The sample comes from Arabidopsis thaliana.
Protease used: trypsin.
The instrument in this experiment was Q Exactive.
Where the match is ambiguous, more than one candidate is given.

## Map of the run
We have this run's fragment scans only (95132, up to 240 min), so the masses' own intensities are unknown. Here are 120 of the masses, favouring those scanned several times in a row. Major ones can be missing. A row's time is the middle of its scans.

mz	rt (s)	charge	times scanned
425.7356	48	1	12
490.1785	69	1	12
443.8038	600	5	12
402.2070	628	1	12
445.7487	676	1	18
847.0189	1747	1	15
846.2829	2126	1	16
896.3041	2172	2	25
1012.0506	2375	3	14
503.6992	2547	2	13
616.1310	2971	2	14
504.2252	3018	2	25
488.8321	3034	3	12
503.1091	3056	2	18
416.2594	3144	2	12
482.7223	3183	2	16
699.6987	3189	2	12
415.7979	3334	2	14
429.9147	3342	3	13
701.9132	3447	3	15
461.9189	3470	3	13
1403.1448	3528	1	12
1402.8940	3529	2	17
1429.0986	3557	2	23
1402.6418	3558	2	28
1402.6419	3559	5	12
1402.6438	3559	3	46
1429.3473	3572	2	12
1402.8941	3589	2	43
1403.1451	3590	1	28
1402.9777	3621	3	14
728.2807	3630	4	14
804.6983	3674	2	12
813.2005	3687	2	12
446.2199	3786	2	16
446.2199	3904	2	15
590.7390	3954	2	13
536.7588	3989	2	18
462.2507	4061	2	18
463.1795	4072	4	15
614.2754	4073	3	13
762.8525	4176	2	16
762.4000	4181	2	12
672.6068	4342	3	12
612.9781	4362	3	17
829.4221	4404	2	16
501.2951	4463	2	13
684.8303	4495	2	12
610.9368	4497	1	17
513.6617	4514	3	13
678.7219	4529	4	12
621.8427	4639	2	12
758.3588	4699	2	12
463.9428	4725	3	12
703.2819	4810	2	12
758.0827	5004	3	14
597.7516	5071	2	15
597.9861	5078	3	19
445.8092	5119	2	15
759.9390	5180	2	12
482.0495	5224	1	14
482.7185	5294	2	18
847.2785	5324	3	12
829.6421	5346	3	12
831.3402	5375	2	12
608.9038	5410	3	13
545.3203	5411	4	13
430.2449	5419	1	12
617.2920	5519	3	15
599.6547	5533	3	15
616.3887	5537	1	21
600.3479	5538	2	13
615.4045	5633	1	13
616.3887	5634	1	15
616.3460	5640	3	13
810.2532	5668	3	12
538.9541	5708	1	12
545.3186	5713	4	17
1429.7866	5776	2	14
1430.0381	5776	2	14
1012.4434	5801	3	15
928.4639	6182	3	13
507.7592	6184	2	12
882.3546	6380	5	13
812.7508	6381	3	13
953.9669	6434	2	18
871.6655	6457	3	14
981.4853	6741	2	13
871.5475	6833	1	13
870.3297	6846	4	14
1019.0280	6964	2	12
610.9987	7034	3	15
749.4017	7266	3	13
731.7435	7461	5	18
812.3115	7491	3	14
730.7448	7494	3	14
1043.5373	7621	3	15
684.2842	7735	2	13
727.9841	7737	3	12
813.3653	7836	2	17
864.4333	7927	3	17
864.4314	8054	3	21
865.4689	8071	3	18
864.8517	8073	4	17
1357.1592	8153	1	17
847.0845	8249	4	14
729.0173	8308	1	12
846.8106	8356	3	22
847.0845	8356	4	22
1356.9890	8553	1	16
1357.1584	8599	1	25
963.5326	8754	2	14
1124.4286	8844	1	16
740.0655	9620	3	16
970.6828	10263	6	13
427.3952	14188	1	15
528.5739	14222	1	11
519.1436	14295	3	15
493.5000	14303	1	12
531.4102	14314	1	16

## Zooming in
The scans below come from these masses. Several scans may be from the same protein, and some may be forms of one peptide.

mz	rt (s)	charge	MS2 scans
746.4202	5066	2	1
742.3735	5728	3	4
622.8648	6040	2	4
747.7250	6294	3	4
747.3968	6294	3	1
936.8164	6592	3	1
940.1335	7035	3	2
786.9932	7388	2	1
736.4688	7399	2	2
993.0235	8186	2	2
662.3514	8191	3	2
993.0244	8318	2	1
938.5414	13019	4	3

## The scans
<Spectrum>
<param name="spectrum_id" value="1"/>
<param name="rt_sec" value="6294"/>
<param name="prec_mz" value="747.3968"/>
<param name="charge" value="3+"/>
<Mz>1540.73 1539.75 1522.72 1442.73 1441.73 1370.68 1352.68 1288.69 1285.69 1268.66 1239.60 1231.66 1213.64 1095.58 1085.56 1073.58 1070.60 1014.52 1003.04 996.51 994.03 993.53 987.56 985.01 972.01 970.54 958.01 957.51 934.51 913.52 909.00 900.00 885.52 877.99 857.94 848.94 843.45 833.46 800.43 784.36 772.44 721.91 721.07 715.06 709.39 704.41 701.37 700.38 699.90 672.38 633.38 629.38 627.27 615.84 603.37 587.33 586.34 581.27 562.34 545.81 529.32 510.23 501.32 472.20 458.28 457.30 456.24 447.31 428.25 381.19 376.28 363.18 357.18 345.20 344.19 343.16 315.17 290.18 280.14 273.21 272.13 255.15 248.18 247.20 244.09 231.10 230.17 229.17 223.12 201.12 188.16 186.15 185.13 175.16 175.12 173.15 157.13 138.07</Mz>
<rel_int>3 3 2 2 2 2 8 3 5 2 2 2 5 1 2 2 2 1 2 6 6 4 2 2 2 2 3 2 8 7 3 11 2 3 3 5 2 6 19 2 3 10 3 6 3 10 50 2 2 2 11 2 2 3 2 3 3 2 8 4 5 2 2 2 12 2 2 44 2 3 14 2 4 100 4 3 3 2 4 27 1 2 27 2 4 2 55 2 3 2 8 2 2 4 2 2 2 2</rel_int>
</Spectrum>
Leading candidate: (tmt)-NLAGDVIGT(ph)RTEAADAK(tmt)
Confidence: 95%
Ion assignments: intact tag 230.17; int AGD 244.09; int GDV 272.13; int AGDV 343.16; y5-NH3 2+ 344.19; int LAGD 357.18; y1 376.28; y2 447.31; b2 457.30; y8 2+ 545.81; y3 562.34; y9-H3PO4 2+ 587.33; y10-H3PO4 2+ 615.84; y4 633.38; y11-H3PO4 2+ 672.38; b5 700.38; y5 704.41; y12-H3PO4 2+ 721.91; y6 833.46; y15-H3PO4 2+ 843.45; y16-H3PO4 2+ 900.00; y7 934.51; y8-NH3 1073.58; y11 1441.73; y11 isotope 1442.73

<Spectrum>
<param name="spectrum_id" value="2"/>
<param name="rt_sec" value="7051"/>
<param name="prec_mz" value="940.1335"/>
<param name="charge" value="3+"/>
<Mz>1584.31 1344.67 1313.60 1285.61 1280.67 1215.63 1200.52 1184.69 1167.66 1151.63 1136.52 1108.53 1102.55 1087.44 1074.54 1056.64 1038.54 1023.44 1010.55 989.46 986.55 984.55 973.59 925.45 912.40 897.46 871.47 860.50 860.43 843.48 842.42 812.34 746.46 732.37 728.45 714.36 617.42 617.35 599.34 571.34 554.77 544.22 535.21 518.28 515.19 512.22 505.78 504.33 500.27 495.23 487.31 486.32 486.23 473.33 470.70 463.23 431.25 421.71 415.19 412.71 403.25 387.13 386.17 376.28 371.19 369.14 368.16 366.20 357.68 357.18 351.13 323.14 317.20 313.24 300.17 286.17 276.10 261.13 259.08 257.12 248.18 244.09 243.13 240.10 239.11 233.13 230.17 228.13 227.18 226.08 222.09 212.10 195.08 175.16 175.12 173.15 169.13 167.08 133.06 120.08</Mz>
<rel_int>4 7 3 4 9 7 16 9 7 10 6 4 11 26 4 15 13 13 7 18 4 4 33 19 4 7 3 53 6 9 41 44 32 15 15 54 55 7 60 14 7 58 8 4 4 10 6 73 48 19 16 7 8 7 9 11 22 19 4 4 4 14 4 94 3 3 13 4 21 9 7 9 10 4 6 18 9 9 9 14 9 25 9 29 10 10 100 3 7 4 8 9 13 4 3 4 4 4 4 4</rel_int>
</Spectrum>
Leading candidate: (tmt)-SNS(ph)VDQM(ox)LLEQQM(ox)LNELQK(tmt)
Confidence: 99%
Ion assignments: int LL 227.18; int LN 228.13; intact tag 230.17; int M(ox)L-CO 233.13; int LE 243.13; int DQ 244.09; int QQ 257.12; int M(ox)L 261.13; int QM(ox) 276.10; b1 317.20; int LNE 357.18; int EQQ-H2O 368.16; int LEQ 371.19; y1 376.28; int EQQ 386.17; a2 403.25; b2 431.25; y2-H2O 486.32; b3-H3PO4 500.27; y2 504.33; b4-H3PO4 599.34; y3 617.42; b5-H3PO4 714.36; y4-H2O 728.45; y4 746.46; b5 812.34; b6-H3PO4 842.42; y5-NH3 843.48; y5 860.50; y6 973.59; b7-H3PO4 989.46; b7-CH4SO 1023.44; b7 1087.44; b8-H3PO4 1102.55; b8-CH4SO 1136.52; y8-CH4SO 1184.69; b8 1200.52; b9-H3PO4 1215.63; a9 1285.61; b9 1313.60; b10-H3PO4 1344.67

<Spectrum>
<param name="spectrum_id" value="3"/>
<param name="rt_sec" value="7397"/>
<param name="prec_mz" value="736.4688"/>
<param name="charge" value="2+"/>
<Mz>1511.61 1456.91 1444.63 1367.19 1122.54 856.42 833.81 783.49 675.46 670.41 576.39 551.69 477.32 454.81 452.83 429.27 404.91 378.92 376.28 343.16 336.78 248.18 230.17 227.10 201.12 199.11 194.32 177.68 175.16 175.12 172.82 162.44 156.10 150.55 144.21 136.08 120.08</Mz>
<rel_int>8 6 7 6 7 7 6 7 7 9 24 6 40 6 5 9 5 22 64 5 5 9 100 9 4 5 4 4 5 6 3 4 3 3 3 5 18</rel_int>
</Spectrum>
Leading candidate: (tmt)-AQLQLAEIK(tmt)
Confidence: 55%
Ion assignments: intact tag 230.17; y1 376.28; b2 429.27; b4 670.41; b5 783.49

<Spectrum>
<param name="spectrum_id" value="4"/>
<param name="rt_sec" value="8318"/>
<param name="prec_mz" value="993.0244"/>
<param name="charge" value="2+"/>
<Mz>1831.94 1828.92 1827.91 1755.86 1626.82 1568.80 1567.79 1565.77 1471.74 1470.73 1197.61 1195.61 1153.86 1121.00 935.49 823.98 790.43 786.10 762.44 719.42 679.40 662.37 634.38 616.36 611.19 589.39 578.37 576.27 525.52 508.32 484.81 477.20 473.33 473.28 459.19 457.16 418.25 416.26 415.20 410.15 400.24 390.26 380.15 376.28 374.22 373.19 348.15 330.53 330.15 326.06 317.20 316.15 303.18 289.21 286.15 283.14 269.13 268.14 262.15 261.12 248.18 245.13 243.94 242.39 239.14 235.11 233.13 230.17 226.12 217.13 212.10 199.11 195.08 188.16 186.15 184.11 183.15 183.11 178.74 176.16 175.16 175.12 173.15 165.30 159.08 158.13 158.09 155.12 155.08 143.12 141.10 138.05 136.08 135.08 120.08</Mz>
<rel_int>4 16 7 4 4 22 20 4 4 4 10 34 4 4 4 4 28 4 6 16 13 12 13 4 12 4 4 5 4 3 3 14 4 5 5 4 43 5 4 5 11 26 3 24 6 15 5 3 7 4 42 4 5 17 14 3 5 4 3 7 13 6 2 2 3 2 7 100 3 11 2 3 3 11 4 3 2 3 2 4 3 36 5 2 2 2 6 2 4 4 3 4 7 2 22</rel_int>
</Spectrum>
Leading candidate: (tmt)-STPFQPYSEVFGIQR
Confidence: 75%
Could also be: (tmt)-STPFQPYSEVFGLQR [20%]
Ion assignments (top candidate): immonium F 120.08; immonium Y 136.08; y1-NH3 158.09; y1 175.12; int TP 199.11; int PF-CO 217.13; int QP 226.12; intact tag 230.17; int PY-CO 233.13; int PF 245.13; int PY 261.12; y2-NH3 286.15; a1 289.21; y2 303.18; int SEV 316.15; b1 317.20; int PYS-H2O 330.15; int PYS 348.15; int PFQ 373.19; int YSE 380.15; a2 390.26; b2-H2O 400.24; y3 416.26; b2 418.25; y4 473.28; int PYSE 477.20; int PYSEV 576.27; a4 634.38; b4 662.37; y6 719.42; a5 762.44; b5 790.43; y8 935.49; y10 1195.61; y12 1470.73; y12 isotope 1471.74; y13 1567.79; y13 isotope 1568.80

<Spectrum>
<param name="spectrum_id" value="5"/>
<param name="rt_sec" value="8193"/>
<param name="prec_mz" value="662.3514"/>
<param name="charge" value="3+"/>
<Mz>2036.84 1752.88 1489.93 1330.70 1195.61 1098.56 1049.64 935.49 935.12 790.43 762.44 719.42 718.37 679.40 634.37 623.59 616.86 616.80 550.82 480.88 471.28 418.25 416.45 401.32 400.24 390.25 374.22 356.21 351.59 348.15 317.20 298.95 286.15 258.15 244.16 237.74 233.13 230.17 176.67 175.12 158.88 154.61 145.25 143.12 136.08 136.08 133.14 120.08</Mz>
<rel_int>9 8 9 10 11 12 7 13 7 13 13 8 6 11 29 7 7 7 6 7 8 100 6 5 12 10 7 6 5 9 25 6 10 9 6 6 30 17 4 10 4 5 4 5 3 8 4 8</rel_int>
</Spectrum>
Leading candidate: (tmt)-STPFQPYSEVFGIQR
Confidence: 75%
Could also be: (tmt)-STPFQPYSEVFGLQR [20%]
Ion assignments (top candidate): immonium F 120.08; immonium Y 136.08; y1 175.12; intact tag 230.17; y2-NH3 286.15; b1 317.20; int PYS 348.15; a2 390.25; b2-H2O 400.24; b2 418.25; y6 719.42; a5 762.44; b5 790.43; y8 935.49; y9 1098.56; y10 1195.61

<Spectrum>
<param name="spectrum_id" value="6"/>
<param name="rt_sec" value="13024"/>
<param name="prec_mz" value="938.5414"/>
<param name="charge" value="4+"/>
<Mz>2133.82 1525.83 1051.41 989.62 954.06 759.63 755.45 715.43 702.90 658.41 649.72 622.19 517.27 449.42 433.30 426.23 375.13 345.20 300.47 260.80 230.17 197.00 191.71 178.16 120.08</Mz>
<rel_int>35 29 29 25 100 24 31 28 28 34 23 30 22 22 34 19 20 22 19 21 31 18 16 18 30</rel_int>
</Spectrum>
Leading candidate: (tmt)-DPLK(tmt)LPWAELGIDIVIEGTGVFVDGPGAGK(tmt)
Confidence: 60%
Ion assignments: immonium F 120.08; intact tag 230.17; b1 345.20; y2 433.30; y5 658.41; y6 715.43; b13 2+ 954.06

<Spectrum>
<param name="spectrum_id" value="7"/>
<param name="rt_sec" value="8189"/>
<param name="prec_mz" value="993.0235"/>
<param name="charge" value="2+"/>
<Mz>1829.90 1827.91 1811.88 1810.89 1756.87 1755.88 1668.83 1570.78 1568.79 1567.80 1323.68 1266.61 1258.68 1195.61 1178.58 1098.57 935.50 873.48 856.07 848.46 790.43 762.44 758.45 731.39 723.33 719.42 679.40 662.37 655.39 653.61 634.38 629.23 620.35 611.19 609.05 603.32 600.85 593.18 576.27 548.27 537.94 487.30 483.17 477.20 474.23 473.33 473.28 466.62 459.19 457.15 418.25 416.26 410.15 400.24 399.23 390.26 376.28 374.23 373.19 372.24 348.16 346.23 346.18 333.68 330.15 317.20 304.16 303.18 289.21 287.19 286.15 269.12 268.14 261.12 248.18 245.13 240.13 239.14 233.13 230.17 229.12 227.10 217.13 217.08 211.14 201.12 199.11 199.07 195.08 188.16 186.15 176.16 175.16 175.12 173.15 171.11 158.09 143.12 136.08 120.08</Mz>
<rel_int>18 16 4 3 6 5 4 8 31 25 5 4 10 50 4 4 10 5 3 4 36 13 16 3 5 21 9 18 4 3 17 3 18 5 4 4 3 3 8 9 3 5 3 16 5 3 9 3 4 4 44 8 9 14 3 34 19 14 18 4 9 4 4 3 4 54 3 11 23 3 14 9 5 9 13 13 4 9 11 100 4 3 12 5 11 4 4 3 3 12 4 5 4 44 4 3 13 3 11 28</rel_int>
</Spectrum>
Leading candidate: (tmt)-STPFQPYSEVFGIQR
Confidence: 75%
Could also be: (tmt)-STPFQPYSEVFGLQR [20%]
Ion assignments (top candidate): immonium F 120.08; immonium Y 136.08; int GI-CO 143.12; y1-NH3 158.09; int GI 171.11; y1 175.12; int SE-H2O 199.07; int TP 199.11; int EV-CO 201.12; int SE 217.08; int PF-CO 217.13; int EV 229.12; intact tag 230.17; int PY-CO 233.13; int PF 245.13; int PY 261.12; y2-NH3 286.15; a1 289.21; y2 303.18; int VFG 304.16; b1 317.20; int PYS-H2O 330.15; int TPF 346.18; int PYS 348.16; int PFQ 373.19; a2 390.26; y3-NH3 399.23; b2-H2O 400.24; y3 416.26; b2 418.25; y4 473.28; int TPFQ 474.23; int PYSE 477.20; a3 487.30; int PYSEV 576.27; y5-NH3 603.32; y5 620.35; a4 634.38; b4 662.37; y6 719.42; int PYSEVF 723.33; a5 762.44; b5 790.43; y7 848.46; y8 935.50; y9 1098.57; y10-NH3 1178.58; y10 1195.61; b9 1266.61; y11 1323.68; y13 1567.80; y13 isotope 1568.79; y14 1668.83

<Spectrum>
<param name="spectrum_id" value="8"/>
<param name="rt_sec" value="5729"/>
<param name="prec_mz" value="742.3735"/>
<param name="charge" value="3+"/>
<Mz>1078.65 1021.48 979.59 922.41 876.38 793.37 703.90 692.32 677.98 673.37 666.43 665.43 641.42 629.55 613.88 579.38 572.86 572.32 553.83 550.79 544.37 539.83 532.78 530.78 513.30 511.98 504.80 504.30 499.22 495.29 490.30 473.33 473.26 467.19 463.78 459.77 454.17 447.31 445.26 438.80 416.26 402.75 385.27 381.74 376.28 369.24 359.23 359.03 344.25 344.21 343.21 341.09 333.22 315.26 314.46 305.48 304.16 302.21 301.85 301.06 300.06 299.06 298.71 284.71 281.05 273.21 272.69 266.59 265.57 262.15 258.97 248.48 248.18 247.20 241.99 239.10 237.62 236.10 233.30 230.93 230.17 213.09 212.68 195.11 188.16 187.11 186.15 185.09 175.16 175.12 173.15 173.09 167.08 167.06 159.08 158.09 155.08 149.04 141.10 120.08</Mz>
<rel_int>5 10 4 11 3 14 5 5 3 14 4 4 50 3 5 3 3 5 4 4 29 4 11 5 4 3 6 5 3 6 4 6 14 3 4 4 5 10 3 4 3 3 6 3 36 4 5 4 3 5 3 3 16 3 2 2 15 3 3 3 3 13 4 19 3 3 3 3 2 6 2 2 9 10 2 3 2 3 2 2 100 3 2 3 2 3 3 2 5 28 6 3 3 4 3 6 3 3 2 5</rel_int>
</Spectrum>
Leading candidate: (tmt)-RPLS(ph)PSSAVVETSATEER
Confidence: 98%
Ion assignments: y1-NH3 158.09; y1 175.12; intact tag 230.17; b3 2+ 298.71; y2 304.16; b4-H3PO4 2+ 333.22; b5-H3PO4 2+ 381.74; b8-H3PO4 2+ 504.30; b8-H3PO4 2+ isotope 504.80; b9-H3PO4 2+ 553.83; b3-NH3 579.38; b4-H3PO4 665.43; y6 692.32; y7 793.37; y8 922.41; y9 1021.48

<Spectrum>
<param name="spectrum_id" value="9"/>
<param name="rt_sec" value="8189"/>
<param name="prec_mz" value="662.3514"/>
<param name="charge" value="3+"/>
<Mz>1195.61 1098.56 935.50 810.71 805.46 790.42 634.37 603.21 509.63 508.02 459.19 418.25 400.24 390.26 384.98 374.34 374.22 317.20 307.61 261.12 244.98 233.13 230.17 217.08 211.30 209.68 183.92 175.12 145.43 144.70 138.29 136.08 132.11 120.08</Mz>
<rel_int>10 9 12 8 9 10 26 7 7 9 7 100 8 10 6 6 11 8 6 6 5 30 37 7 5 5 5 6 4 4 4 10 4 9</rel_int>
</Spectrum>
Leading candidate: (tmt)-STPFQPYSEVFGIQR
Confidence: 70%
Could also be: (tmt)-STPFQPYSEVFGLQR [20%]
Ion assignments (top candidate): immonium F 120.08; immonium Y 136.08; y1 175.12; int SE 217.08; intact tag 230.17; int PY-CO 233.13; int PY 261.12; b1 317.20; a2 390.26; b2-H2O 400.24; b2 418.25; b5 790.42; y8 935.50; y9 1098.56; y10 1195.61

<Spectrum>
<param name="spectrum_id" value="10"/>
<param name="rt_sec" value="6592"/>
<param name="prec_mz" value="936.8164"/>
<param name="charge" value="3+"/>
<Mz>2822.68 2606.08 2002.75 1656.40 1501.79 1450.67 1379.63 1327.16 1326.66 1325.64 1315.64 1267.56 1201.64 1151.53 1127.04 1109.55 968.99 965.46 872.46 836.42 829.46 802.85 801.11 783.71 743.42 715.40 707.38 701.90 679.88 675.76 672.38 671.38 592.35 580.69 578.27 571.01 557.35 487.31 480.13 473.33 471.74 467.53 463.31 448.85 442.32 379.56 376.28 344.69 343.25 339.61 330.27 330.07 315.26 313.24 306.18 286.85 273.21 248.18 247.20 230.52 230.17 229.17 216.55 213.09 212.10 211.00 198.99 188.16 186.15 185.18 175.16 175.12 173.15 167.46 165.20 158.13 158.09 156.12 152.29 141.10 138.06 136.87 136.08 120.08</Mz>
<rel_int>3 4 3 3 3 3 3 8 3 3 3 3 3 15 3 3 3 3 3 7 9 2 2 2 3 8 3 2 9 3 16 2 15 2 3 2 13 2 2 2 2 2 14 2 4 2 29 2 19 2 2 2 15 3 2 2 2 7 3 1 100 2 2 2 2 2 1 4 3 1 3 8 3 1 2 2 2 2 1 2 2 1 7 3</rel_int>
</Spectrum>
Leading candidate: (tmt)-IVDDAEK(tmt)EAIDGEEEDESK(tmt)
Confidence: 99%
Ion assignments: intact tag 230.17; a1 315.26; b1 343.25; y1 376.28; b2 442.32; y2 463.31; int EK(tmt) 487.31; b3 557.35; y3 592.35; b4 672.38; b8 2+ 679.88; y4 707.38; b9 2+ 715.40; b5 743.42; b11 2+ 829.46; y5 836.42; b6 872.46; y6 965.46; y13 2+ 968.99; y8 1151.53; y10 1379.63; y11 1450.67

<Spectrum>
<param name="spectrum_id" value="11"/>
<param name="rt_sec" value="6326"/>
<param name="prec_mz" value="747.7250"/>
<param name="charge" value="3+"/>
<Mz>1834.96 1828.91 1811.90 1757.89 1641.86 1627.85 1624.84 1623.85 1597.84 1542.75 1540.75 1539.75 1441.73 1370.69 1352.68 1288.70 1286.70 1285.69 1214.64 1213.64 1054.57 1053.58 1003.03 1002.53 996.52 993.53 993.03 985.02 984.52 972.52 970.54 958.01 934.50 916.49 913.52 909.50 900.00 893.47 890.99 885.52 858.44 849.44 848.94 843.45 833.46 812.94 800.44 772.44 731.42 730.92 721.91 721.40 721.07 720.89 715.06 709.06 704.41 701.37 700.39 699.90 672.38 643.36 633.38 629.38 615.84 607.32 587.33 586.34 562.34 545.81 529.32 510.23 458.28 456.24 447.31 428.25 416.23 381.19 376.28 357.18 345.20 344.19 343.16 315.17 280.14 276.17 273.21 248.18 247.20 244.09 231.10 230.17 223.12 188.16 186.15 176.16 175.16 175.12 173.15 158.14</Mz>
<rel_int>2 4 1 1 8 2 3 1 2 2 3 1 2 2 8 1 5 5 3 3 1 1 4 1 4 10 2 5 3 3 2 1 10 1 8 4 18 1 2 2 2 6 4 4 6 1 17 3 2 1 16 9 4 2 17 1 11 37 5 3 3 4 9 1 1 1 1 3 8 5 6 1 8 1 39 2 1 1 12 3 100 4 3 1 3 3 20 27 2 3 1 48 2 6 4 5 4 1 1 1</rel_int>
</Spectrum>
Against scan 1, this peptide measures about 0.98 Da heavier. The peaks in common include scan 1's y2, y3, y4, y5, y6, y7, y8 2+ and y11. Shifted by that mass: that scan's b2 to 458.28, b5 to 701.37.
Leading candidate: (tmt)-N(deam)LAGDVIGT(ph)RTEAADAK(tmt)
Confidence: 90%
Ion assignments: intact tag 230.17; int TE 231.10; int AGD 244.09; int AGDV 343.16; y5-NH3 2+ 344.19; b1 345.20; int LAGD 357.18; y1 376.28; y2 447.31; b2 458.28; b3 529.32; y8 2+ 545.81; y3 562.34; b4 586.34; y9-H3PO4 2+ 587.33; y10-H3PO4 2+ 615.84; y4 633.38; y11-H3PO4 2+ 672.38; b5 701.37; y5 704.41; parent-H3PO4 3+ 715.06; y12-H3PO4 2+ 721.91; a6 772.44; b6 800.44; y6 833.46; y15-H3PO4 2+ 843.45; b15-H3PO4 2+ 848.94; b15-H3PO4 2+ isotope 849.44; a7 885.52; y16-H3PO4 2+ 900.00; b7 913.52; y7-H2O 916.49; y7 934.50; b8 970.54; b9-H3PO4 1053.58; b9-H3PO4 isotope 1054.57; y11 1441.73

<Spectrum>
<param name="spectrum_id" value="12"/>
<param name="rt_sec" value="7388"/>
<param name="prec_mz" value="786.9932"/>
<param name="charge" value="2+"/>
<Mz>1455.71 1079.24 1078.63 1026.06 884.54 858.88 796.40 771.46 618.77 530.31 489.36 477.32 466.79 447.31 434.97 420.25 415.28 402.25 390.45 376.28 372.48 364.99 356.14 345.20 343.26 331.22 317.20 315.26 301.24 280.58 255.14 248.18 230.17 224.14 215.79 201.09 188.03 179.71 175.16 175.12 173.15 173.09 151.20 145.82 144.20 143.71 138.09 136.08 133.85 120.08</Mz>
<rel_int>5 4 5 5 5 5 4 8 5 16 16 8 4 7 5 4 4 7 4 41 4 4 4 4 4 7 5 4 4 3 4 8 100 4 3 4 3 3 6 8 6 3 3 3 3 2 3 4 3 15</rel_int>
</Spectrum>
Leading candidate: (tmt)-TAQLQLAEIK(tmt)
Confidence: 99%
Ion assignments: intact tag 230.17; b1 331.22; y1 376.28; b2 402.25; y2 489.36; b3 530.31; b5 771.46; b6 884.54

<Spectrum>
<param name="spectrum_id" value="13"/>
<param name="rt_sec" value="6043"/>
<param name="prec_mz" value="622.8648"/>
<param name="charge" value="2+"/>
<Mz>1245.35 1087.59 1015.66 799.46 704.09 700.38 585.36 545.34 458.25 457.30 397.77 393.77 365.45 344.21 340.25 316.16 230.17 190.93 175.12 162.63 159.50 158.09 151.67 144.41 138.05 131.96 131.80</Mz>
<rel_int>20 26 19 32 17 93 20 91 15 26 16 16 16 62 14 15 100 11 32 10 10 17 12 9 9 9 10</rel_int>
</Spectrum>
Leading candidate: (tmt)-NLAGDVIGTR
Confidence: 99%
Ion assignments: y1-NH3 158.09; y1 175.12; intact tag 230.17; y3-NH3 316.16; b1 344.21; b2 457.30; y5 545.34; b4 585.36; b5 700.38; b6 799.46

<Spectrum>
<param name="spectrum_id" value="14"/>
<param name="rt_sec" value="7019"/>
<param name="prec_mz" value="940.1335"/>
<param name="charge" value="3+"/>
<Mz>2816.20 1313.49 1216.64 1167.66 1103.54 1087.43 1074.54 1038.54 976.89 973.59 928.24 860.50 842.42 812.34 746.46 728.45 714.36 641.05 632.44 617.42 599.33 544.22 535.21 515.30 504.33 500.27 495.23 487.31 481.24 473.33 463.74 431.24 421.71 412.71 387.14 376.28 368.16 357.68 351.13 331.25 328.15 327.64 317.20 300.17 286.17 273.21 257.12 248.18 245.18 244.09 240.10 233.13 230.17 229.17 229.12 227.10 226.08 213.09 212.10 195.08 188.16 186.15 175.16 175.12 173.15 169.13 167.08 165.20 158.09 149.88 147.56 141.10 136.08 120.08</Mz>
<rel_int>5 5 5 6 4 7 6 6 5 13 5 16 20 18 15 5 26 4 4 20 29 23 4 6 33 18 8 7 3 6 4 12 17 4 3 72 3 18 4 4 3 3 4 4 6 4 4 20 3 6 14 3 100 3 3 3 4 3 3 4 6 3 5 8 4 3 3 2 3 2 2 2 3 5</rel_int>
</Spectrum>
The same precursor as scan 2. Recurring here: that scan's b5, b7, y1, y2, y3, y4, y5 and y6.
Leading candidate: (tmt)-SNS(ph)VDQM(ox)LLEQQM(ox)LNELQK(tmt)
Confidence: 99%
Ion assignments: intact tag 230.17; int DQ 244.09; int QQ 257.12; b1 317.20; y1 376.28; b2 431.24; y2-NH3 487.31; b3-H3PO4 500.27; y2 504.33; b4-H3PO4 599.33; y3 617.42; b5-H3PO4 714.36; y4-H2O 728.45; y4 746.46; b5 812.34; b6-H3PO4 842.42; y5 860.50; y6 973.59; b7 1087.43

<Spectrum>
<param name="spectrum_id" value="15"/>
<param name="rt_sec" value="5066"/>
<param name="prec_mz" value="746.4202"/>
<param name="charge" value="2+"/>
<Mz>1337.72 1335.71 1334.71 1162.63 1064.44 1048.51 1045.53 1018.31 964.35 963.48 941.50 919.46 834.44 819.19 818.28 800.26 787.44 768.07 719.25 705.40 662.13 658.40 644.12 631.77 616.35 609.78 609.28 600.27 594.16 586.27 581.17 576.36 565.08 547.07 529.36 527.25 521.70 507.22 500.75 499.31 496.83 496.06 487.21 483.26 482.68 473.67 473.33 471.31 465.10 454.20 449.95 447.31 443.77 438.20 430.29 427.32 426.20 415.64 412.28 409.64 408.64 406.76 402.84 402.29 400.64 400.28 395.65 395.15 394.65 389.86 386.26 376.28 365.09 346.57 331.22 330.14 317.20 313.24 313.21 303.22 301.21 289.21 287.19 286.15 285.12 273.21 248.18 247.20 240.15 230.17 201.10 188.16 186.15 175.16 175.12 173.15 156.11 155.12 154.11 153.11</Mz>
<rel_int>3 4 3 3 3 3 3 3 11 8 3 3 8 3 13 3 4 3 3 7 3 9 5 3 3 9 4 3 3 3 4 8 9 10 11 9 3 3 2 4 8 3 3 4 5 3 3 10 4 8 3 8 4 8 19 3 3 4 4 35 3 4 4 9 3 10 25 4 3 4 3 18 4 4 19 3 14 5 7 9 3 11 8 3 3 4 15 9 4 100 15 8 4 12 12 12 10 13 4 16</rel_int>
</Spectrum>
Leading candidate: (tmt)-TVVEEEEAK(tmt)
Confidence: 99%
Ion assignments: intact tag 230.17; a1 303.22; b1 331.22; y1 376.28; a2 402.29; b2-H2O 412.28; b2 430.29; y2 447.31; b3 529.36; y3 576.36; b4 658.40; y4 705.40; b5 787.44; y5 834.44; y6 963.48; b7 1045.53

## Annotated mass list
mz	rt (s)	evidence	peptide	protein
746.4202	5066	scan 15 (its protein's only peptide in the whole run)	(tmt)-TVVEEEEAK(tmt)	GSTF6 (or a close relative) (rests on one peptide)
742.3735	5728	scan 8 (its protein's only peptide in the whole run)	(tmt)-RPLS(ph)PSSAVVETSATEER	AP2-like ethylene-responsive transcription factor SNZ (Q9LQ71) (rests on one peptide)
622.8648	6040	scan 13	(tmt)-NLAGDVIGTR	LHCB4.1
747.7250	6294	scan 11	(tmt)-N(deam)LAGDVIGT(ph)RTEAADAK(tmt)	LHCB4.1
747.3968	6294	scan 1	(tmt)-NLAGDVIGT(ph)RTEAADAK(tmt)	LHCB4.1
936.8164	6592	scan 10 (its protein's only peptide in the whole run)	(tmt)-IVDDAEK(tmt)EAIDGEEEDESK(tmt)	UP6 (A0A178WKQ2) (rests on one peptide)
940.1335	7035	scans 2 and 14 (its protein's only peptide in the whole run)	(tmt)-SNS(ph)VDQM(ox)LLEQQM(ox)LNELQK(tmt)	GYF domain-containing protein (F4HSW8) (rests on one peptide)
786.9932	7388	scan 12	(tmt)-TAQLQLAEIK(tmt)	LHCB4.1
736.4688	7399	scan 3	(tmt)-AQLQLAEIK(tmt) (uncertain)	LHCB4.1 (or a close relative), if the peptide is right
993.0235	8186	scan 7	(tmt)-STPFQPYSEVFGIQR (I or L uncertain)	LHCB4.1 (or a close relative)
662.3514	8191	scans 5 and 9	(tmt)-STPFQPYSEVFGIQR (I or L uncertain)	LHCB4.1 (or a close relative)
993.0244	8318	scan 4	(tmt)-STPFQPYSEVFGIQR (I or L uncertain)	LHCB4.1 (or a close relative)
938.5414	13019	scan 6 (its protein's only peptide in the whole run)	(tmt)-DPLK(tmt)LPWAELGIDIVIEGTGVFVDGPGAGK(tmt) (uncertain)	GAPB, if the peptide is right (rests on one peptide)

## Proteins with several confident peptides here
- Scans 1, 4, 5, 7, 9, 11, 12 and 13: 4 peptides of Chlorophyll a-b binding protein CP29.1, chloroplastic (LHCB4.1, Q07473). These scans cover residues 104-135 and 235-244 of its 290 residues. 1 of the peptides could also come from a close relative. Scan 3 may belong here too.